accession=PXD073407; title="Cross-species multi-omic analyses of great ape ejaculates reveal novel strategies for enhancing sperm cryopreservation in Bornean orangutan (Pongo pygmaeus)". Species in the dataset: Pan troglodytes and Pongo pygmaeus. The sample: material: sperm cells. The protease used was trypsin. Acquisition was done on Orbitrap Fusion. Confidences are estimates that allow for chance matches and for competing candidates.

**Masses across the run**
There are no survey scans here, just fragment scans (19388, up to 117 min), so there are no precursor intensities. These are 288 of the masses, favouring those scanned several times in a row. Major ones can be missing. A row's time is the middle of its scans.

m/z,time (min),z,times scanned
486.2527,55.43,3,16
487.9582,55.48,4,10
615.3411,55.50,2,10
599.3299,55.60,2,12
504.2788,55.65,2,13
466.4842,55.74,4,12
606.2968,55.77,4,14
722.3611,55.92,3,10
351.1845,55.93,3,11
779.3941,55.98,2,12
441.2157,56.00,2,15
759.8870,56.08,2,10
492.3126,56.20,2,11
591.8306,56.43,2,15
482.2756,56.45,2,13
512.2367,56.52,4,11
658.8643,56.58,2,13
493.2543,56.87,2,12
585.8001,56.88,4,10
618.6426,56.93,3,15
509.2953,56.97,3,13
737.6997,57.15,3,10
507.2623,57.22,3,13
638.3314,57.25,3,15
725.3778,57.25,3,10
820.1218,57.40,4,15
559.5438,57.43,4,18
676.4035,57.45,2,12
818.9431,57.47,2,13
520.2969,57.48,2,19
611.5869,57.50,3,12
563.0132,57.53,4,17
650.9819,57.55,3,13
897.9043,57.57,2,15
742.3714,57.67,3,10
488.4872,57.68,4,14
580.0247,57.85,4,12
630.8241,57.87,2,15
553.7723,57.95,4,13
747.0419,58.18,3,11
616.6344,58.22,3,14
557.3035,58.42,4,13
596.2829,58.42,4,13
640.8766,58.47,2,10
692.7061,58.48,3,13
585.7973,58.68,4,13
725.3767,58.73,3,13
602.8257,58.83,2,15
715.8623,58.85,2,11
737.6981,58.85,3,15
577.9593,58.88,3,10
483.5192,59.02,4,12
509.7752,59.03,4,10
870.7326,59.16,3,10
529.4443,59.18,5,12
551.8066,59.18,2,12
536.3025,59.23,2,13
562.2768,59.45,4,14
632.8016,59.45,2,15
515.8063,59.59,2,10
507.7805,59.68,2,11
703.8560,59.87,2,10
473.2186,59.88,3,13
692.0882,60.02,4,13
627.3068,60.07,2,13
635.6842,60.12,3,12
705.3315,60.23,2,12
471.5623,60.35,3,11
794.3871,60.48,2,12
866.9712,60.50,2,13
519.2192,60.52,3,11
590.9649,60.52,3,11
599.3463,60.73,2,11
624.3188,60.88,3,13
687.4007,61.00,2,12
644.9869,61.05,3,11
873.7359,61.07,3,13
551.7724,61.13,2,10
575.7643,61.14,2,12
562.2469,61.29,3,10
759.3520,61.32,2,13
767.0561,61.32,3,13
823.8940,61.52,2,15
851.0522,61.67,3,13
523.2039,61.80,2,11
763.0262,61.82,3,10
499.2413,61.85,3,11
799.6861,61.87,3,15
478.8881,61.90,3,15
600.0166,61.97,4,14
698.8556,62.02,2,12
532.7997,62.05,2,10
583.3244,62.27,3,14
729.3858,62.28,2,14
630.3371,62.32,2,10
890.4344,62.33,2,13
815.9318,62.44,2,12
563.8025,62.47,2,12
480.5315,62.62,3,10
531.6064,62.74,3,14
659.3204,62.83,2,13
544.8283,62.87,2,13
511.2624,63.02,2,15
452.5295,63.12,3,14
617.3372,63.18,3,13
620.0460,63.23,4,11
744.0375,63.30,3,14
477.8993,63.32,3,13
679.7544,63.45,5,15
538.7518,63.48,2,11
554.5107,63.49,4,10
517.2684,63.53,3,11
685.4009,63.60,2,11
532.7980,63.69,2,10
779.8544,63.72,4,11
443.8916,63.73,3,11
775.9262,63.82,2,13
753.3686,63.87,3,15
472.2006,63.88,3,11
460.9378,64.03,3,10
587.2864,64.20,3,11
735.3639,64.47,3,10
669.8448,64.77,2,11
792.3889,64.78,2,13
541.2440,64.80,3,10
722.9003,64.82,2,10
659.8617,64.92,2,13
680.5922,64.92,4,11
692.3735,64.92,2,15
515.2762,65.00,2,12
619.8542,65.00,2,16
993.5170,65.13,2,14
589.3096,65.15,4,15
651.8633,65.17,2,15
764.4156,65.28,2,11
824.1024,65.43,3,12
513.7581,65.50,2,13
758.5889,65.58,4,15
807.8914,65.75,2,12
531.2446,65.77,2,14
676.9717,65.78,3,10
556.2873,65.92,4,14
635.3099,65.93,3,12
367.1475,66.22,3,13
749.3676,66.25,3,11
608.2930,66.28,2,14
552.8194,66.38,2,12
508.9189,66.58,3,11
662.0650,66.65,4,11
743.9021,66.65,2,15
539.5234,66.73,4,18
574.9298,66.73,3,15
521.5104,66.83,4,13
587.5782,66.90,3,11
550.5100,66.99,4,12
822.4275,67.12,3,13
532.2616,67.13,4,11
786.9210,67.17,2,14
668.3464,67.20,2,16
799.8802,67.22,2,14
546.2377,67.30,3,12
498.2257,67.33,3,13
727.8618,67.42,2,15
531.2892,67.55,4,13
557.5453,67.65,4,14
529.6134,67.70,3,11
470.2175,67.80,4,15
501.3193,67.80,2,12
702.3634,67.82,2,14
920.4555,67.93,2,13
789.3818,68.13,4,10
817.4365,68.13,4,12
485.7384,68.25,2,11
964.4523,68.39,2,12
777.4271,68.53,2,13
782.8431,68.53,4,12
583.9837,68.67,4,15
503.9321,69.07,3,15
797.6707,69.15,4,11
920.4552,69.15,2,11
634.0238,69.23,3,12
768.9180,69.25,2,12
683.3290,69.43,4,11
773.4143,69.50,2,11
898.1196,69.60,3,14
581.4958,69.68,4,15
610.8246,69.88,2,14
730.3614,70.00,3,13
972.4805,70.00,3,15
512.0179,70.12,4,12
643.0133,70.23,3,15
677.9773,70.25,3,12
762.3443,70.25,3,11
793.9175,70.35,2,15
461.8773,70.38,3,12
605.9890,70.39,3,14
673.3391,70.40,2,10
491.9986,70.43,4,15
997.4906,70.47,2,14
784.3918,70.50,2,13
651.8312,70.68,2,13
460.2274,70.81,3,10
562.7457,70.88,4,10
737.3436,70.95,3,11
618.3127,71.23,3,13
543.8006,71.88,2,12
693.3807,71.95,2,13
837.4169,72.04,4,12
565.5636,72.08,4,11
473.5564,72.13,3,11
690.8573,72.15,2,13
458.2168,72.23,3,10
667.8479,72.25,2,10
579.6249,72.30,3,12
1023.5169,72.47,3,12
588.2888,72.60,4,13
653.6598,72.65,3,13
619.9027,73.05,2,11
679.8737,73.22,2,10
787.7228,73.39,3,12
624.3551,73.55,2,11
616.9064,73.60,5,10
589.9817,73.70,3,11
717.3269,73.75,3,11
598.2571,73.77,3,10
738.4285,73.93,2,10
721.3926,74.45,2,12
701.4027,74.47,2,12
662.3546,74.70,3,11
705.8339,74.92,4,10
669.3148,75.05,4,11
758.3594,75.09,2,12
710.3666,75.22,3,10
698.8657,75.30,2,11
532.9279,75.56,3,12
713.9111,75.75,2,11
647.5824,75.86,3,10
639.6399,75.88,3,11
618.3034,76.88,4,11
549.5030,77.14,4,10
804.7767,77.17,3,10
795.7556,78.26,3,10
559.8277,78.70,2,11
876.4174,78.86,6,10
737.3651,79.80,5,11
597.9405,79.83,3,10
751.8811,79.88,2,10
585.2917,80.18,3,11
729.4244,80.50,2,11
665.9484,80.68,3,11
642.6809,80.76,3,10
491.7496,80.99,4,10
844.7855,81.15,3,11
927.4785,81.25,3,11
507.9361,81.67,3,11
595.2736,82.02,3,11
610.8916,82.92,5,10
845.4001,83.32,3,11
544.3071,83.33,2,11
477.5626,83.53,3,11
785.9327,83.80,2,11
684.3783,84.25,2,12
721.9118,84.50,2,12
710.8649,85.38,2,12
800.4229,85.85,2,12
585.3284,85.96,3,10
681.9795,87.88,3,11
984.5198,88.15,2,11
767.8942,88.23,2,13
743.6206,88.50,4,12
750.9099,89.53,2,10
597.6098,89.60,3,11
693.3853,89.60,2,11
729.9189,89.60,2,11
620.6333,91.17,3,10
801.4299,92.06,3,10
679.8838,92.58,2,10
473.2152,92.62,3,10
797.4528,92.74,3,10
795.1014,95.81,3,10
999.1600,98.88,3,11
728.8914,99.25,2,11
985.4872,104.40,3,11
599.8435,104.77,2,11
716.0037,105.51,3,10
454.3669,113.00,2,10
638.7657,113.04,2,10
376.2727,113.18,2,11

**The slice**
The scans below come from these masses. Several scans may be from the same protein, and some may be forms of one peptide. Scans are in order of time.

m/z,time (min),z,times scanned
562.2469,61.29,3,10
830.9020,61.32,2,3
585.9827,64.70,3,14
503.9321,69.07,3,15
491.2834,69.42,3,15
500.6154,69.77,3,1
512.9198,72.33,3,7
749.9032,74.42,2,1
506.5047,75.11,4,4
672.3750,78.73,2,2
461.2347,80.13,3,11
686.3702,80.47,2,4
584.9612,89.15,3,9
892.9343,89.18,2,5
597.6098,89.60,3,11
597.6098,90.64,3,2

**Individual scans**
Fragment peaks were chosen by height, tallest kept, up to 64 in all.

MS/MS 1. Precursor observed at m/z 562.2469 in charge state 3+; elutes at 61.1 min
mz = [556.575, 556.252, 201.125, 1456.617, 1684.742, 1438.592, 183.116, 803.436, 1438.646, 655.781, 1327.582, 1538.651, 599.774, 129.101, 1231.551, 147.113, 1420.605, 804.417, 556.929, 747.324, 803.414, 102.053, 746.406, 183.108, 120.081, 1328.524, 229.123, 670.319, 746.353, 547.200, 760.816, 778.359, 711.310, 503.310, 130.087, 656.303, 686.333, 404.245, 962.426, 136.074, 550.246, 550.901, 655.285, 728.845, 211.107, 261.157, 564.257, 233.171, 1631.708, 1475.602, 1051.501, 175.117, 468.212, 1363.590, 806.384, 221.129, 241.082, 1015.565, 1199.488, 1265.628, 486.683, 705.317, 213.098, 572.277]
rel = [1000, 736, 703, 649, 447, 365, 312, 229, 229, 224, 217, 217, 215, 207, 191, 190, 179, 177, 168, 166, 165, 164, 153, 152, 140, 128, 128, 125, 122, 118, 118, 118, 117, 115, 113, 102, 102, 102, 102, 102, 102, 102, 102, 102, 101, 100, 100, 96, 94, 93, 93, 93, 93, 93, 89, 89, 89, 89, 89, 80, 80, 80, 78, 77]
Best candidate: EVEELLQEIQC[Carbamidomethyl]EK and a calcium ion in place of two protons (+37.947 Da), position not fixed by the fragments
Certainty: 90%
Identified fragments: 556.575 p-NH3^3; 556.252 p-H2O^3; 201.125 a2; 1456.617 y11; 1684.742 p; 1438.646 y11-H2O; 655.781 y10-NH3^2; 1327.582 y10; 1538.651 b12; 599.774 y9^2; 129.101 y1-H2O; 1231.551 b10-H2O; 147.113 y1; 102.053 a1; 778.359 y12^2; 130.087 y1-NH3; 655.285 y10-H2O^2; 211.107 b2-H2O; 486.683 y7^2

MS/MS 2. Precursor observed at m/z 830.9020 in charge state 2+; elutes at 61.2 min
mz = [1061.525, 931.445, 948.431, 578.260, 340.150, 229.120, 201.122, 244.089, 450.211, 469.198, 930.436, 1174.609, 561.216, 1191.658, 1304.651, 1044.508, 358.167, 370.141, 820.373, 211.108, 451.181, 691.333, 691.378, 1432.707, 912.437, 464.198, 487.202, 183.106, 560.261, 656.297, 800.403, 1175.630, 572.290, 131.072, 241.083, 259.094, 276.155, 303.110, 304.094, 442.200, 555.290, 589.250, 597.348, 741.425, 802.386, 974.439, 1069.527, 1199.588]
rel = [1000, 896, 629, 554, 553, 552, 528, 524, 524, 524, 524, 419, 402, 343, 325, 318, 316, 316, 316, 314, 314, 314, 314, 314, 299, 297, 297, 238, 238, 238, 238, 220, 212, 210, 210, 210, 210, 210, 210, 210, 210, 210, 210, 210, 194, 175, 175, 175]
Best candidate: EVEELLQEIQC[Propionamide]EK
Certainty: 90%
Identified fragments: 1061.525 y8; 948.431 y7; 578.260 y4; 340.150 b3-H2O; 229.120 b2; 201.122 a2; 450.211 y3; 469.198 b4-H2O; 930.436 y7-H2O; 1174.609 y9; 1044.508 y8-NH3; 358.167 b3; 820.373 y6; 211.108 b2-H2O; 691.333 y5; 1432.707 y11; 487.202 b4; 276.155 y2; 303.110 int. QC[Propionamide]; 304.094 int. C[Propionamide]E; 802.386 y6-H2O

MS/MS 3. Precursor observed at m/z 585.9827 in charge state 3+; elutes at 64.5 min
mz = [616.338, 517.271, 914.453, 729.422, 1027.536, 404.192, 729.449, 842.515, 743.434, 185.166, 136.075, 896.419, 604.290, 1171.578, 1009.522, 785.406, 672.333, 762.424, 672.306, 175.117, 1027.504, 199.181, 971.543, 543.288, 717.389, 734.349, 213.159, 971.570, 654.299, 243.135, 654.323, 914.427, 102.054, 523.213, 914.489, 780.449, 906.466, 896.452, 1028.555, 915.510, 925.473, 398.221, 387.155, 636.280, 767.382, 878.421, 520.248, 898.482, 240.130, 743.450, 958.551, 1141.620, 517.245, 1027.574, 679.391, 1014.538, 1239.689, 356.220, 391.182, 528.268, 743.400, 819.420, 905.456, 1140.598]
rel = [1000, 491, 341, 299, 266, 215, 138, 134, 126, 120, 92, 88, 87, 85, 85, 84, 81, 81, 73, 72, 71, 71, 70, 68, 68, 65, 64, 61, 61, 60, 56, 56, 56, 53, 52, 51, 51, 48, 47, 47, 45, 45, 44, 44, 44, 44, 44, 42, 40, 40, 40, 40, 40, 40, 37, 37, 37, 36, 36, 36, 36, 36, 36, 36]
Best candidate: EKGDLELEIIVLNDR
Certainty: 99%
Identified fragments: 616.338 y5; 517.271 y4; 914.453 b8; 729.422 y6; 1027.536 b9; 404.192 y3; 842.515 y7; 185.166 int. IV-CO; 1009.522 b9-H2O; 785.406 b7; 672.333 b6; 175.117 y1; 971.543 y8; 213.159 int. IV; 654.299 b6-H2O; 243.135 int. LE; 102.054 a1; 896.452 b8-H2O; 387.155 y3-NH3; 767.382 b7-H2O; 240.130 b2-H2O; 1239.689 b11; 356.220 int. LEL; 1140.598 b10

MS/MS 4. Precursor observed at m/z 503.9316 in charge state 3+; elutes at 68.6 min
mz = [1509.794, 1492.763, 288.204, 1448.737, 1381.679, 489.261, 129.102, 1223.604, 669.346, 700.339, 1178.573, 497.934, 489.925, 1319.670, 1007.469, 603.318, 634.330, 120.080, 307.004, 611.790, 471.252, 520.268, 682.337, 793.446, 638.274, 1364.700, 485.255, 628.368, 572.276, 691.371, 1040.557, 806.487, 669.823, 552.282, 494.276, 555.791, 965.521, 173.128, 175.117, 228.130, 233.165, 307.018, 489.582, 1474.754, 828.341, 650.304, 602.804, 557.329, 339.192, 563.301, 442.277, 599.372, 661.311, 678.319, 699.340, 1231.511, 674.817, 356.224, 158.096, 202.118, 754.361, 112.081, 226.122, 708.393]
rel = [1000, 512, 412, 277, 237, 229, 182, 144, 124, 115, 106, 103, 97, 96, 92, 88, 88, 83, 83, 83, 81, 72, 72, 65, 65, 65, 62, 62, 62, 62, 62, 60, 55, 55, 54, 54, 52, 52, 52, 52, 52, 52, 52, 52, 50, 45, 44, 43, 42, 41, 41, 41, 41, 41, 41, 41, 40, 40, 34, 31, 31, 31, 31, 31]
Best candidate: KNIDLTAIISDLR and a calcium ion in place of two protons (+37.947 Da), position not fixed by the fragments
Certainty: 90%
Identified fragments: 288.204 y2; 1381.679 y12; 497.934 p-H2O^3; 634.330 y11^2; 611.790 b11^2; 471.252 b4; 520.268 y9^2; 682.337 y12-H2O^2; 175.117 y1; 602.804 b11-H2O^2; 339.192 b3-NH3; 356.224 b3; 754.361 y6; 226.122 b2-NH3

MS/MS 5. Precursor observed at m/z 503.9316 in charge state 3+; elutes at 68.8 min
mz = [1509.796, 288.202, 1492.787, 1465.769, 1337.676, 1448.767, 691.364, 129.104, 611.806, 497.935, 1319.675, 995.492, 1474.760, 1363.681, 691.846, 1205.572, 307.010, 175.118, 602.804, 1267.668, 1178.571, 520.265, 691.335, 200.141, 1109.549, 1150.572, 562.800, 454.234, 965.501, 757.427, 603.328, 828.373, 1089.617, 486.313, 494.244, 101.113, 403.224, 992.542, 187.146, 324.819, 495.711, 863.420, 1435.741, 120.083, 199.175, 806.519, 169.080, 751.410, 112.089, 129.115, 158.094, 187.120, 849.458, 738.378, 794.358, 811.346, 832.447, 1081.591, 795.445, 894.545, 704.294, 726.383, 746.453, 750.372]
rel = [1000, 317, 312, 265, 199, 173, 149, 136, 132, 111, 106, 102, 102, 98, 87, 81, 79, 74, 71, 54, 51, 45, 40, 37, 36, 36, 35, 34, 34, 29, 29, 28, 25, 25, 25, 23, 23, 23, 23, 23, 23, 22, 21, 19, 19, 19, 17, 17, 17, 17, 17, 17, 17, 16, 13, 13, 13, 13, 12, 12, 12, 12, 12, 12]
Best candidate: KNIDLTAIISDLR plus a calcium ion in place of two protons (+37.947 Da), site not determined
Certainty: 90%
Identified fragments: 1509.796 p; 288.202 y2; 691.364 y12^2; 611.806 b11^2; 497.935 p-H2O^3; 1363.681 y12-H2O; 1205.572 b11-NH3; 175.118 y1; 602.804 b11-H2O^2; 1267.668 y11; 454.234 b8^2; 403.224 y3; 129.115 imm R; 158.094 y1-NH3; 794.358 b7

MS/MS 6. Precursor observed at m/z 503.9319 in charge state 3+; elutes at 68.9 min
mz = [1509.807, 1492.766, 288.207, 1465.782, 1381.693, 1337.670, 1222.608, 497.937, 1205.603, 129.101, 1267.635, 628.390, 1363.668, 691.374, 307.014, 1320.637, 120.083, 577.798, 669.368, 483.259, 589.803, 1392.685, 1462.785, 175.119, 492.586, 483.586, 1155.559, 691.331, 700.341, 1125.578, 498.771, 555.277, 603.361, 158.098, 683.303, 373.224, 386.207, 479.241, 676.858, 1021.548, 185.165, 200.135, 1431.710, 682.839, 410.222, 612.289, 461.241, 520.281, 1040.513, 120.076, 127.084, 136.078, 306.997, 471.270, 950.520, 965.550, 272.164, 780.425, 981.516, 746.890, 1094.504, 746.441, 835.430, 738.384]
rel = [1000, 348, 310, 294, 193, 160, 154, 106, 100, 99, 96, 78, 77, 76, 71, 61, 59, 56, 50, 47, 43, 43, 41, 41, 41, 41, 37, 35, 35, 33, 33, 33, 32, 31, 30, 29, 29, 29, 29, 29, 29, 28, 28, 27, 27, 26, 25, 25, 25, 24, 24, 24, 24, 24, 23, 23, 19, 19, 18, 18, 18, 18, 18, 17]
The same precursor as scan 4 and at about the same time. Shared peaks include scan 4's y1, y2 and y12.
Best candidate: KNIDLTAIISDLR, carrying a calcium ion in place of two protons (+37.947 Da) at an undetermined site
Certainty: 90%
Identified fragments: 1509.807 p; 288.207 y2; 1381.693 y12; 1222.608 b11; 497.937 p-H2O^3; 1205.603 b11-NH3; 1267.635 y11; 1363.668 y12-H2O; 577.798 y10^2; 175.119 y1; 1021.548 y9-H2O; 682.839 y12-NH3^2; 461.241 y12^3; 520.281 y9^2; 965.550 b9-NH3

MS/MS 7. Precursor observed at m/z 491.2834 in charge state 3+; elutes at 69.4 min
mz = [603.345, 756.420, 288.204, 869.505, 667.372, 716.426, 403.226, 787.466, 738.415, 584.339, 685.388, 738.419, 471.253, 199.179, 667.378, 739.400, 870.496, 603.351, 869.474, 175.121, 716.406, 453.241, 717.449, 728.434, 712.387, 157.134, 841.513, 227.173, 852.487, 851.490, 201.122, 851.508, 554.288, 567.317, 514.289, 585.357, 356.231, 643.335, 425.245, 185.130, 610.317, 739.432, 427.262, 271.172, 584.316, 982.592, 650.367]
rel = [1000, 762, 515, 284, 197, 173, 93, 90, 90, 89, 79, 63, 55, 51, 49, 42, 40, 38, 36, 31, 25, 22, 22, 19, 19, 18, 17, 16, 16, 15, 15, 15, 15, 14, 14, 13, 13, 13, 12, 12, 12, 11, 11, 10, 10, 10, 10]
Compared with scan 4, this peptide measures about 37.94 Da lighter. Shared peaks include scan 4's b3, b4, y1 and y2. Moved by the same mass: that scan's y6 to 716.426.
Best candidate: KNIDLTAIISDLR
Certainty: 99%
Identified fragments: 603.345 y5; 756.420 b7; 288.204 y2; 869.505 b8; 716.426 y6; 403.226 y3; 787.466 y7; 738.415 b7-H2O; 584.339 b5; 685.388 b6; 471.253 b4; 667.378 b6-H2O; 739.400 b7-NH3; 870.496 y8-H2O; 175.121 y1; 453.241 b4-H2O; 728.434 a7; 157.134 int. AI-CO; 841.513 a8; 852.487 b8-NH3; 851.490 b8-H2O; 201.122 int. IS; 567.317 b5-NH3; 356.231 b3; 185.130 int. AI; 271.172 y2-NH3; 584.316 b11-NH3^2; 982.592 b9

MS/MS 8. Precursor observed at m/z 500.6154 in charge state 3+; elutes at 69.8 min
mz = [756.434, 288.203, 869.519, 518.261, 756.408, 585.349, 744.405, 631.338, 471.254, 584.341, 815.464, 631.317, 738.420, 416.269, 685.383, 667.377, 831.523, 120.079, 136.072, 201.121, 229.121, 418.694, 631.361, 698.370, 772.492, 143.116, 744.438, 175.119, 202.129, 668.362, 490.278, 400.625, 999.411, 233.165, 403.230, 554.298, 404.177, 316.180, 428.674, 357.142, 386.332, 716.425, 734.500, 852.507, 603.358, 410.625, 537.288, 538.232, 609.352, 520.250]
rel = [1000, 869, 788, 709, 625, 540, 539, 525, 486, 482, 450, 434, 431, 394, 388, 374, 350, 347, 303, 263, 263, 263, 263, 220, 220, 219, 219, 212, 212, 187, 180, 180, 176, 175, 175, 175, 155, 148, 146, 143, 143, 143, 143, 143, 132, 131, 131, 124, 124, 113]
Relative to scan 7, this peptide measures about 28.00 Da heavier. Recurring here: that scan's b4, b5, b6, b7, b8, y1, y2 and y3. Moved by the same mass: that scan's y5 to 631.338, y6 to 744.438, y7 to 815.464.
Best candidate: KNIDLTAIIS[Formyl]DLR
Certainty: 90%
Identified fragments: 756.434 b7; 288.203 y2; 869.519 b8; 518.261 y4; 631.338 y5; 471.254 b4; 584.341 b5; 815.464 y7; 738.420 b7-H2O; 685.383 b6; 667.377 b6-H2O; 744.438 y6; 175.119 y1; 668.362 b6-NH3; 403.230 y3; 316.180 y5^2

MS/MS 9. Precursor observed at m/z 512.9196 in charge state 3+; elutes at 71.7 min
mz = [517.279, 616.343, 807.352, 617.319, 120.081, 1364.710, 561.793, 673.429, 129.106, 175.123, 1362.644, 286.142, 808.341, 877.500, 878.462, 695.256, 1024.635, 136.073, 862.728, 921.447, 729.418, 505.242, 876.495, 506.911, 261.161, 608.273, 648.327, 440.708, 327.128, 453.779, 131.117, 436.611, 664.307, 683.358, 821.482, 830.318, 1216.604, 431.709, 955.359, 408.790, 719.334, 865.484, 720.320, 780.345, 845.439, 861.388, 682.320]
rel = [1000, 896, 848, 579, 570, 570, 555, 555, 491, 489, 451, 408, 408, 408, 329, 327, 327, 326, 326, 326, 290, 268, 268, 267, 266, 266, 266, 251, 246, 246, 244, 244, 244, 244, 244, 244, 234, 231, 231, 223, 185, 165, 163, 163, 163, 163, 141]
Against scan 3, the neutral mass is about 219.19 Da lighter. The peaks in common include that scan's y4, y5 and y6. Moved by the same mass: that scan's b8 to 695.256 (b6 here), b9 to 808.341 (b7 here).
Best candidate: GDLELEIIVLNDR + a calcium ion in place of two protons (+37.947 Da) (site open)
Certainty: 90%
Identified fragments: 517.279 y4; 616.343 y5; 617.319 y10-H2O^2; 1364.710 y11; 561.793 y9^2; 1362.644 b12; 286.142 b3; 808.341 b7; 695.256 b6; 729.418 y6; 780.345 a7

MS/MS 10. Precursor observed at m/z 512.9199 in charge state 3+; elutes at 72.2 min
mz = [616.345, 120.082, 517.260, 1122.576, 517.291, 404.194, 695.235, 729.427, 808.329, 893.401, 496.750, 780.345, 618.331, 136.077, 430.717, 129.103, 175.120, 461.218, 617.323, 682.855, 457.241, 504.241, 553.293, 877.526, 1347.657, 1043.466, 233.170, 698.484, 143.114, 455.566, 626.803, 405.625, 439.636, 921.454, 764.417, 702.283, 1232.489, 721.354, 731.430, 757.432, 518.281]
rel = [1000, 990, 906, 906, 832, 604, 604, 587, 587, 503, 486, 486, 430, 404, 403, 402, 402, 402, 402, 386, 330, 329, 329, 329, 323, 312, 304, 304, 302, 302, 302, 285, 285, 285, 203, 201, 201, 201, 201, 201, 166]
Same precursor as scan 9. Recurring here: scan 9's b7, y5 and y6.
Best candidate: GDLELEIIVLNDR with a calcium ion in place of two protons (+37.947 Da) (unlocalised)
Certainty: 90%
Identified fragments: 616.345 y5; 1122.576 y9; 404.194 y3; 729.427 y6; 808.329 b7; 780.345 a7; 175.120 y1; 617.323 y10-H2O^2; 682.855 y11^2; 1347.657 y11-NH3

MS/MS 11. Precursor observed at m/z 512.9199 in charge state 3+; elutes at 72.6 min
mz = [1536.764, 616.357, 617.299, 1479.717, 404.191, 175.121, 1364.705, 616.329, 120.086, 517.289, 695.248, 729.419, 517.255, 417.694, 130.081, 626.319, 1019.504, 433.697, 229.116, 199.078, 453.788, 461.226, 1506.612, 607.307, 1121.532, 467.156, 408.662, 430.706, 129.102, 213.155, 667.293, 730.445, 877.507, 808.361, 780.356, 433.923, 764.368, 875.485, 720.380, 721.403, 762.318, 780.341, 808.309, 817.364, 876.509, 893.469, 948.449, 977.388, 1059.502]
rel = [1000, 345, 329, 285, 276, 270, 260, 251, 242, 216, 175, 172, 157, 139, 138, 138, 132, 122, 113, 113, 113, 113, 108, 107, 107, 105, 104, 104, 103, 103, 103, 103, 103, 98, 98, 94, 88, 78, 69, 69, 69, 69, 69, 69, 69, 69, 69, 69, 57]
The same precursor as scan 10 and at about the same time. A modification may sit on another residue here, which would move the fragments between the two sites. Shared peaks include scan 10's y1, y3 and y6.
Best candidate: GDLELEIIVLNDR with a calcium ion in place of two protons (+37.947 Da) (unlocalised)
Certainty: 90%
Identified fragments: 1479.717 y12; 404.191 y3; 175.121 y1; 1364.705 y11; 695.248 b6; 729.419 y6; 626.319 y10^2

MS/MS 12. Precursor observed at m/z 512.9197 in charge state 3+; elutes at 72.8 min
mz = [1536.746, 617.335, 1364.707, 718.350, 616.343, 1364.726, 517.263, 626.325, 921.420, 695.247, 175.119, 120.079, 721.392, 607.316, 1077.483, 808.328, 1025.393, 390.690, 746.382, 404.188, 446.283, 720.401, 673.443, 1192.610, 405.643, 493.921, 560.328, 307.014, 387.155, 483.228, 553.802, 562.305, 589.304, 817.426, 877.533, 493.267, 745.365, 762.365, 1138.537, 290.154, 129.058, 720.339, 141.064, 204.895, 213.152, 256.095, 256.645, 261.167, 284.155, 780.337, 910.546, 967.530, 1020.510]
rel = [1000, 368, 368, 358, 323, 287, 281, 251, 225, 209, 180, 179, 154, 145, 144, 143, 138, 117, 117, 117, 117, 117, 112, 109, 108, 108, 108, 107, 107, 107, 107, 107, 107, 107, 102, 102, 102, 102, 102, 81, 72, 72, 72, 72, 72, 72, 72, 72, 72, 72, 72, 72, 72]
Same precursor as scan 9. A modification may sit on another residue here, which would move the fragments between the two sites. Recurring here: scan 9's b6, b7, y5 and y11.
Best candidate: GDLELEIIVLNDR plus a calcium ion in place of two protons (+37.947 Da), site not determined
Certainty: 90%
Identified fragments: 1536.746 p; 1364.707 y11; 616.343 y5; 517.263 y4; 626.325 y10^2; 921.420 b8; 695.247 b6; 175.119 y1; 808.328 b7; 404.188 y3; 387.155 y3-NH3; 1020.510 b9

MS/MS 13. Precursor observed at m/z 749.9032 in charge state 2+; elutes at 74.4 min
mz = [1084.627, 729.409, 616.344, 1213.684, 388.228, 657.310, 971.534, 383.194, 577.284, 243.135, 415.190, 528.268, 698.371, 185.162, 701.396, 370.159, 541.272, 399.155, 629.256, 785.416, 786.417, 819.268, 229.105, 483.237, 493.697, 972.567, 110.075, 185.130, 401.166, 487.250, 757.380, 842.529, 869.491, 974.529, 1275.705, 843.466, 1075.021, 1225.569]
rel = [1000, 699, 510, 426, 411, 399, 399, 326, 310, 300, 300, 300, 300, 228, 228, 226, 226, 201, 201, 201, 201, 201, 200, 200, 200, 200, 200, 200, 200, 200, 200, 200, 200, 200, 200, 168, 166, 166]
Compared with scan 3, the neutral mass is about 257.13 Da lighter. Recurring here: scan 3's y5. Moved by the same mass: scan 3's b6 to 415.190 (b4 here), b7 to 528.268 (b5 here), b8 to 657.310 (b6 here).
Best candidate: GDLELEIIVLNDR
Certainty: 90%
Identified fragments: 1084.627 y9; 616.344 y5; 1213.684 y10; 657.310 b6; 415.190 b4; 528.268 b5

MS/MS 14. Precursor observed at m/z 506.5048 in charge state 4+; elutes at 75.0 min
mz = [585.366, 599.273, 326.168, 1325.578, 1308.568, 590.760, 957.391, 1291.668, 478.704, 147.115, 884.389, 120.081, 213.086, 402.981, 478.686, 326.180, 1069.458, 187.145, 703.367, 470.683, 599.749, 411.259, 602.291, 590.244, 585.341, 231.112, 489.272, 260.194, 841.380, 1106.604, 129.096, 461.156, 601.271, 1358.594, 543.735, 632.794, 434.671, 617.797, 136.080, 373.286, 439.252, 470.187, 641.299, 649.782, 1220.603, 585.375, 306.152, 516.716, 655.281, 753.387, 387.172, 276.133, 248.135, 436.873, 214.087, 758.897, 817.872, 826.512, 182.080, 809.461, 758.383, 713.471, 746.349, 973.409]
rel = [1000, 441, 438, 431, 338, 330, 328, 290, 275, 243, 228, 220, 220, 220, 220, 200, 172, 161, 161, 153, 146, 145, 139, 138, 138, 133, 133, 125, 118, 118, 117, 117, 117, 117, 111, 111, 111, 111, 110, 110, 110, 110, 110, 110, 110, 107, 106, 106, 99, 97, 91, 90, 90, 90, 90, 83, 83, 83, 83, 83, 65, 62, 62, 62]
Best candidate: QFQSQLADLQQLPDILK with a calcium ion in place of two protons (+37.947 Da) (unlocalised)
Certainty: 90%
Identified fragments: 585.366 y5; 1325.578 b11; 1308.568 b11-NH3; 1291.668 y11; 147.115 y1; 120.081 imm F; 1069.458 b9; 187.145 y3^2; 602.291 y10-NH3^2; 260.194 y2; 601.271 b5-H2O; 373.286 y3; 1220.603 y10; 387.172 b3-NH3; 276.133 b2; 248.135 a2; 826.512 y7; 809.461 y7-NH3; 758.383 y13-NH3^2

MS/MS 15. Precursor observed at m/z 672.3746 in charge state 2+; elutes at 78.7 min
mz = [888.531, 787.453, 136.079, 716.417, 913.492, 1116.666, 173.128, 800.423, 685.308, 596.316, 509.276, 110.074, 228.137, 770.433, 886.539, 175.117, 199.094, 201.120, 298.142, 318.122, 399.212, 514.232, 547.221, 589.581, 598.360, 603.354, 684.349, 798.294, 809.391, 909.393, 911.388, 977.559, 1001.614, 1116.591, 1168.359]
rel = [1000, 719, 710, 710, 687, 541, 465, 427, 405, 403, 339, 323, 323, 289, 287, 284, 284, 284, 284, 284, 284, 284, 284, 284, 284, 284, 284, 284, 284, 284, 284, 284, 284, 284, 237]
Against scan 7, the neutral mass is about 128.09 Da lighter. Recurring here: scan 7's y1, y5, y6 and y7. Shifted by that mass: scan 7's b3 to 228.137 (b2 here).
Best candidate: NIDLTAIISDLR
Certainty: 99%
Identified fragments: 888.531 y8; 787.453 y7; 716.417 y6; 228.137 b2; 770.433 y7-NH3; 175.117 y1; 603.354 y5; 1001.614 y9

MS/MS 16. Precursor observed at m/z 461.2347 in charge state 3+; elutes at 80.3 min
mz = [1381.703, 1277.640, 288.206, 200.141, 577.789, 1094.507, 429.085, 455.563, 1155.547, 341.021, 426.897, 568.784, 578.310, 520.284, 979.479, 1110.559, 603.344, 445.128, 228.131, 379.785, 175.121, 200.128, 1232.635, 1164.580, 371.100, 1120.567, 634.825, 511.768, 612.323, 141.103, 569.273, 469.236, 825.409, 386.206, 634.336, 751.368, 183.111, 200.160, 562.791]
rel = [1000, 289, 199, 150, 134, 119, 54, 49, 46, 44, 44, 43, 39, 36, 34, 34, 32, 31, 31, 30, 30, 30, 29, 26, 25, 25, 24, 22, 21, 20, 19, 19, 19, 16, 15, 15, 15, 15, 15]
Best candidate: unknown

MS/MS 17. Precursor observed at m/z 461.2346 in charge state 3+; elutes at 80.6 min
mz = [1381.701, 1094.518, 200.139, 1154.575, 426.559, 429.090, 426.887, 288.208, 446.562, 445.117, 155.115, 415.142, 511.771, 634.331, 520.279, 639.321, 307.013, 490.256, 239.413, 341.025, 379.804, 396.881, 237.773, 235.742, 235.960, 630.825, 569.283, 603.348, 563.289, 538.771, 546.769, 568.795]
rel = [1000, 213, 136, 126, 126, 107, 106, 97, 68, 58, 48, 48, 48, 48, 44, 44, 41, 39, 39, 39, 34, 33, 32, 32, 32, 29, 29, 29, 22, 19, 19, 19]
Best candidate: NIDLTAIISDLR with a calcium ion in place of two protons (+37.947 Da) (unlocalised)
Certainty: 30%
Close rivals: something else (prob. 70%)
Identified fragments: 1381.701 p; 1094.518 b10; 200.139 a2; 1154.575 y10; 288.208 y2; 634.331 y11^2; 490.256 y4; 569.283 y10-NH3^2; 603.348 y5; 568.795 y10-H2O^2

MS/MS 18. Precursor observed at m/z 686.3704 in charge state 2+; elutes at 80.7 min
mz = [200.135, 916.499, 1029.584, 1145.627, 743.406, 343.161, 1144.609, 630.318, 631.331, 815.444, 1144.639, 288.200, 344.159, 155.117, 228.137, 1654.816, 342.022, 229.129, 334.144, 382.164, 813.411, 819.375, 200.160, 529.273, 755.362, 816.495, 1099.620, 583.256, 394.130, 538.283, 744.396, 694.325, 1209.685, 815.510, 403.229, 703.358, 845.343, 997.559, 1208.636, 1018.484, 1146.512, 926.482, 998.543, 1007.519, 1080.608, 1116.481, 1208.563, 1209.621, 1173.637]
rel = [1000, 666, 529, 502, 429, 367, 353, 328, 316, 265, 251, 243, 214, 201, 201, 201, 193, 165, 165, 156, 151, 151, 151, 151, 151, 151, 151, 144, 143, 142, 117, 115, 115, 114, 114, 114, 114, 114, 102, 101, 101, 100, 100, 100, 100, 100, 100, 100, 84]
Against scan 15, the neutral mass is about 27.99 Da heavier. Shared peaks include that scan's b2. Shifted by that mass: scan 15's y5 to 631.331, y7 to 815.444, y9 to 1029.584.
Best candidate: NIDLTAIIS[Formyl]DLR
Certainty: 85%
Close rivals: something else (prob. 15%)
Identified fragments: 200.135 a2; 916.499 y8; 1029.584 y9; 343.161 b3; 1144.609 y10; 631.331 y5; 815.444 y7; 288.200 y2; 228.137 b2; 403.229 y3

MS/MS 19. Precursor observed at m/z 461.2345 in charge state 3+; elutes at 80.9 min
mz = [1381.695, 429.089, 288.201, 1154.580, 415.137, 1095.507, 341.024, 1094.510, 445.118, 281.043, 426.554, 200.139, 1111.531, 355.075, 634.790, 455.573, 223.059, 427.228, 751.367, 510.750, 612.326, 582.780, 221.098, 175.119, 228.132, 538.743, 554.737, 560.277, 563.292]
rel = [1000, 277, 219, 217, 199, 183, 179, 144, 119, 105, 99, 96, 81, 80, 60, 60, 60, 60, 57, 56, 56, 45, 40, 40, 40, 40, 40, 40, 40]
Best candidate: unknown

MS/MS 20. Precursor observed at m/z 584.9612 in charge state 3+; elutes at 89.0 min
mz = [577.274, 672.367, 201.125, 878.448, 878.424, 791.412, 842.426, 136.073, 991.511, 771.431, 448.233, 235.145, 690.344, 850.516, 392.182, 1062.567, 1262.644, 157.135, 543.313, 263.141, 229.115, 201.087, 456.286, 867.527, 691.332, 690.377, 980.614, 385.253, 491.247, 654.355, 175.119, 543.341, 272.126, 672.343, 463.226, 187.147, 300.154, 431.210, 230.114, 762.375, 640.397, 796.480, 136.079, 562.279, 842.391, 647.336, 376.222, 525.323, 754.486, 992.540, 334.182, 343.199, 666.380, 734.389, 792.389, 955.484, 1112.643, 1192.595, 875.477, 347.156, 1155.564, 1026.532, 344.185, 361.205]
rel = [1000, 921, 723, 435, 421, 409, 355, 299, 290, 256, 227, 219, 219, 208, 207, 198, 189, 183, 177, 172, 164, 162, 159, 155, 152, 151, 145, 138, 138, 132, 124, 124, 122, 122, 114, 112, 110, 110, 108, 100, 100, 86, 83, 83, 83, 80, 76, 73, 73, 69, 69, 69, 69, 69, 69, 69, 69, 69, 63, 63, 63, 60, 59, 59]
Best candidate: DLYVAEALSTLESWR
Certainty: 99%
Identified fragments: 577.274 y4; 201.125 a2; 878.448 y7; 791.412 y6; 136.073 imm Y; 991.511 y8; 448.233 y3; 235.145 int. YV-CO; 690.344 y5; 392.182 b3; 1062.567 y9; 1262.644 y11; 263.141 int. YV; 229.115 b2; 201.087 int. AE; 691.332 b6; 491.247 b4; 175.119 y1; 272.126 int. AEA; 672.343 y5-H2O; 300.154 int. VAE; 431.210 y3-NH3; 762.375 b7; 562.279 b5; 376.222 int. LYV; 344.185 int. TLE; 361.205 y2

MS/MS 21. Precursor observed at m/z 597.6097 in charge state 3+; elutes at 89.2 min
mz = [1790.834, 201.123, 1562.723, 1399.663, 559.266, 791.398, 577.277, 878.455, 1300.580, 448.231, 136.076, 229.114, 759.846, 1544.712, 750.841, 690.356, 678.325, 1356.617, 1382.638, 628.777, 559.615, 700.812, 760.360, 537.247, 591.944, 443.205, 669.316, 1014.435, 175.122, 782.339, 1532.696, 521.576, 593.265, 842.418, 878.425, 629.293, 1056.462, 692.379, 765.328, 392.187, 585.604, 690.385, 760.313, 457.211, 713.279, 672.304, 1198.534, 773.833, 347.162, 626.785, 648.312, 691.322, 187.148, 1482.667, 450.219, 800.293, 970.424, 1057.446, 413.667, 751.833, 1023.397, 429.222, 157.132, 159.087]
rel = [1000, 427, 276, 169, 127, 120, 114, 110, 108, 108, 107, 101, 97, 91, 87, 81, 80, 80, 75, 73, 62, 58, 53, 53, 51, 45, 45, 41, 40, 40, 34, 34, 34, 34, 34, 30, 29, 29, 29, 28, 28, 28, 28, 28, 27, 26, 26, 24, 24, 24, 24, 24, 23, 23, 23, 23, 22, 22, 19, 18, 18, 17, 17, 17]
Compared with scan 20, this peptide measures about 37.95 Da heavier. Shared peaks include that scan's b2, b3, y3, y4, y5 and y6. Moved by the same mass: scan 20's y11 to 1300.580.
Best candidate: DLYVAEALSTLESWR plus a calcium ion in place of two protons (+37.947 Da), site not determined
Certainty: 90%
Identified fragments: 1790.834 p; 201.123 a2; 1562.723 y13; 1399.663 y12; 559.266 y4-H2O; 791.398 y6; 577.277 y4; 1300.580 y11; 448.231 y3; 136.076 imm Y; 229.114 b2; 1544.712 y13-H2O; 690.356 y5; 1382.638 y12-NH3; 591.944 p-NH3^3; 521.576 y13^3; 878.425 y7; 392.187 b3; 691.322 y12-H2O^2

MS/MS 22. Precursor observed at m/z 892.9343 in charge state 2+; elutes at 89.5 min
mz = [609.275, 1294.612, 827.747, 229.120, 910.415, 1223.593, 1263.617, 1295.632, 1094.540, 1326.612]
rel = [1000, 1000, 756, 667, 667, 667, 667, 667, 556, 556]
Best candidate: DLYVAEALSTLESW[Dioxidation]R
Certainty: 35%
Close rivals: something else (prob. 65%)
Identified fragments: 1294.612 y11; 229.120 b2; 910.415 y7; 1223.593 y10; 1094.540 y9

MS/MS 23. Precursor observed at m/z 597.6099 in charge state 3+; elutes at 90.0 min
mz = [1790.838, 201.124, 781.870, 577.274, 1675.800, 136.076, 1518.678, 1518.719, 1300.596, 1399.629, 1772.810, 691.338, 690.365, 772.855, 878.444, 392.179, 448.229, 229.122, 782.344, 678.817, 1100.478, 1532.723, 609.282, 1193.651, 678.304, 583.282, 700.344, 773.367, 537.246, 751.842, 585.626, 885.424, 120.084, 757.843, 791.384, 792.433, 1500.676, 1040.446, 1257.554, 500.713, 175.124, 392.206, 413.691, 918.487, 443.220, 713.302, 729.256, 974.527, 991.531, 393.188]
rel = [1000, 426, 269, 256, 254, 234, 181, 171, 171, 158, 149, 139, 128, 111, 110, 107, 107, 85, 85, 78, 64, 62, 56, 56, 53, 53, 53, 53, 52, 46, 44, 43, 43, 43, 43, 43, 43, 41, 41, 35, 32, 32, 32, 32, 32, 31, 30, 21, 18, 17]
Same precursor as scan 21. Shared peaks include that scan's b3, y3, y4, y5, y7 and y11.
Best candidate: DLYVAEALSTLESWR with a calcium ion in place of two protons (+37.947 Da); the site is not settled
Certainty: 90%
Identified fragments: 1790.838 p; 201.124 a2; 781.870 y13^2; 577.274 y4; 1675.800 y14; 136.076 imm Y; 1300.596 y11; 1399.629 y12; 691.338 y12-H2O^2; 690.365 y5; 772.855 y13-H2O^2; 878.444 y7; 392.179 b3; 448.229 y3; 229.122 b2; 700.344 y12^2; 773.367 y13-NH3^2; 175.124 y1; 991.531 y8

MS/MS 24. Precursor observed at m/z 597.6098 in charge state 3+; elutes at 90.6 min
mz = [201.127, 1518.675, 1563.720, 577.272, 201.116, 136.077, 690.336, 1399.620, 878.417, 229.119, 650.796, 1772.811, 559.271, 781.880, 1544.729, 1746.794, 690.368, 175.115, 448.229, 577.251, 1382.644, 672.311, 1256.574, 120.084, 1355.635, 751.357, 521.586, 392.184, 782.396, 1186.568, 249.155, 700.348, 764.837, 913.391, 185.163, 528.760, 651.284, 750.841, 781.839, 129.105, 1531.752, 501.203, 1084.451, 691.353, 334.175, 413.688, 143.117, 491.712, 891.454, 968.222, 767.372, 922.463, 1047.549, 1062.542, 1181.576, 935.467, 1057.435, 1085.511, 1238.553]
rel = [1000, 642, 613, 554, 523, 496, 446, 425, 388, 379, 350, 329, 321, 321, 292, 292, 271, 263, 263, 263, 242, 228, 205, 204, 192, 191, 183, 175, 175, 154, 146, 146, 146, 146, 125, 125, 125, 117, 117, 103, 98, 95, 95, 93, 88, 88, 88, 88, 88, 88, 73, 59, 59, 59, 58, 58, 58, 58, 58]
Relative to scan 20, the neutral mass is about 37.95 Da heavier. The peaks in common include that scan's b2, b3, y3 and y4.
Best candidate: DLYVAEALSTLESWR and a potassium ion in place of a proton (+37.956 Da), position not fixed by the fragments
Certainty: 90%
Identified fragments: 201.127 a2; 577.272 y4; 136.077 imm Y; 229.119 b2; 650.796 y11^2; 559.271 y4-H2O; 781.880 y13^2; 1544.729 y13-H2O; 690.368 y5; 448.229 y3; 1382.644 y12-NH3; 392.184 b3; 700.348 y12^2; 913.391 b8; 334.175 int. YVA; 1062.542 y9

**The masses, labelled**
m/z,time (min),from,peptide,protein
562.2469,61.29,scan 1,"EVEELLQEIQC[Carbamidomethyl]EK and a calcium ion in place of two protons (+37.947 Da), position not fixed by the fragments",Outer dense fiber protein 2 (G2HJV1)
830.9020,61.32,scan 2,EVEELLQEIQC[Propionamide]EK,Outer dense fiber protein 2 (G2HJV1)
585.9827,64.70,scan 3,EKGDLELEIIVLNDR,Outer dense fiber protein 2 (G2HJV1)
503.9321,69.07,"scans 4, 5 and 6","KNIDLTAIISDLR, carrying a calcium ion in place of two protons (+37.947 Da) at an undetermined site",Outer dense fiber protein 2 (G2HJV1)
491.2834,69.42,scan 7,KNIDLTAIISDLR,Outer dense fiber protein 2 (G2HJV1)
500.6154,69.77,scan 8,KNIDLTAIIS[Formyl]DLR,Outer dense fiber protein 2 (G2HJV1)
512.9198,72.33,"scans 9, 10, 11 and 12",GDLELEIIVLNDR + a calcium ion in place of two protons (+37.947 Da) (site open),Outer dense fiber protein 2 (G2HJV1)
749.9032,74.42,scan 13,GDLELEIIVLNDR,Outer dense fiber protein 2 (G2HJV1)
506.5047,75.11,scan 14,QFQSQLADLQQLPDILK with a calcium ion in place of two protons (+37.947 Da); the site is not settled,Outer dense fiber protein 2 (G2HJV1)
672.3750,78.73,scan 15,NIDLTAIISDLR,Outer dense fiber protein 2 (G2HJV1)
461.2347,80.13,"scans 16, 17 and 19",NIDLTAIISDLR + a calcium ion in place of two protons (+37.947 Da) (site open) (only a guess),"Outer dense fiber protein 2 (G2HJV1), if the peptide is right"
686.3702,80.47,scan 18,NIDLTAIIS[Formyl]DLR,Outer dense fiber protein 2 (G2HJV1)
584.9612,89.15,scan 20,DLYVAEALSTLESWR,Outer dense fiber protein 2 (G2HJV1)
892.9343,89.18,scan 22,DLYVAEALSTLESW[Dioxidation]R (only a guess),"Outer dense fiber protein 2 (G2HJV1), if the peptide is right"
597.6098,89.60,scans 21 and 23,"DLYVAEALSTLESWR plus a calcium ion in place of two protons (+37.947 Da), site not determined",Outer dense fiber protein 2 (G2HJV1)
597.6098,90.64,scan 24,DLYVAEALSTLESWR with a potassium ion in place of a proton (+37.956 Da); the site is not settled,Outer dense fiber protein 2 (G2HJV1)

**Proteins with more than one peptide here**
- Scans 1, 2, 3, 4, 5, 6, 7, 8, 9, 10, 11, 12, 13, 14, 15, 18, 20, 21, 23 and 24: 7 peptides of Outer dense fiber protein 2 (G2HJV1). These scans cover residues 298-310, 412-426, 435-449, 569-585 and 604-616 of its 638 residues. Scans 17 and 22 may belong here too.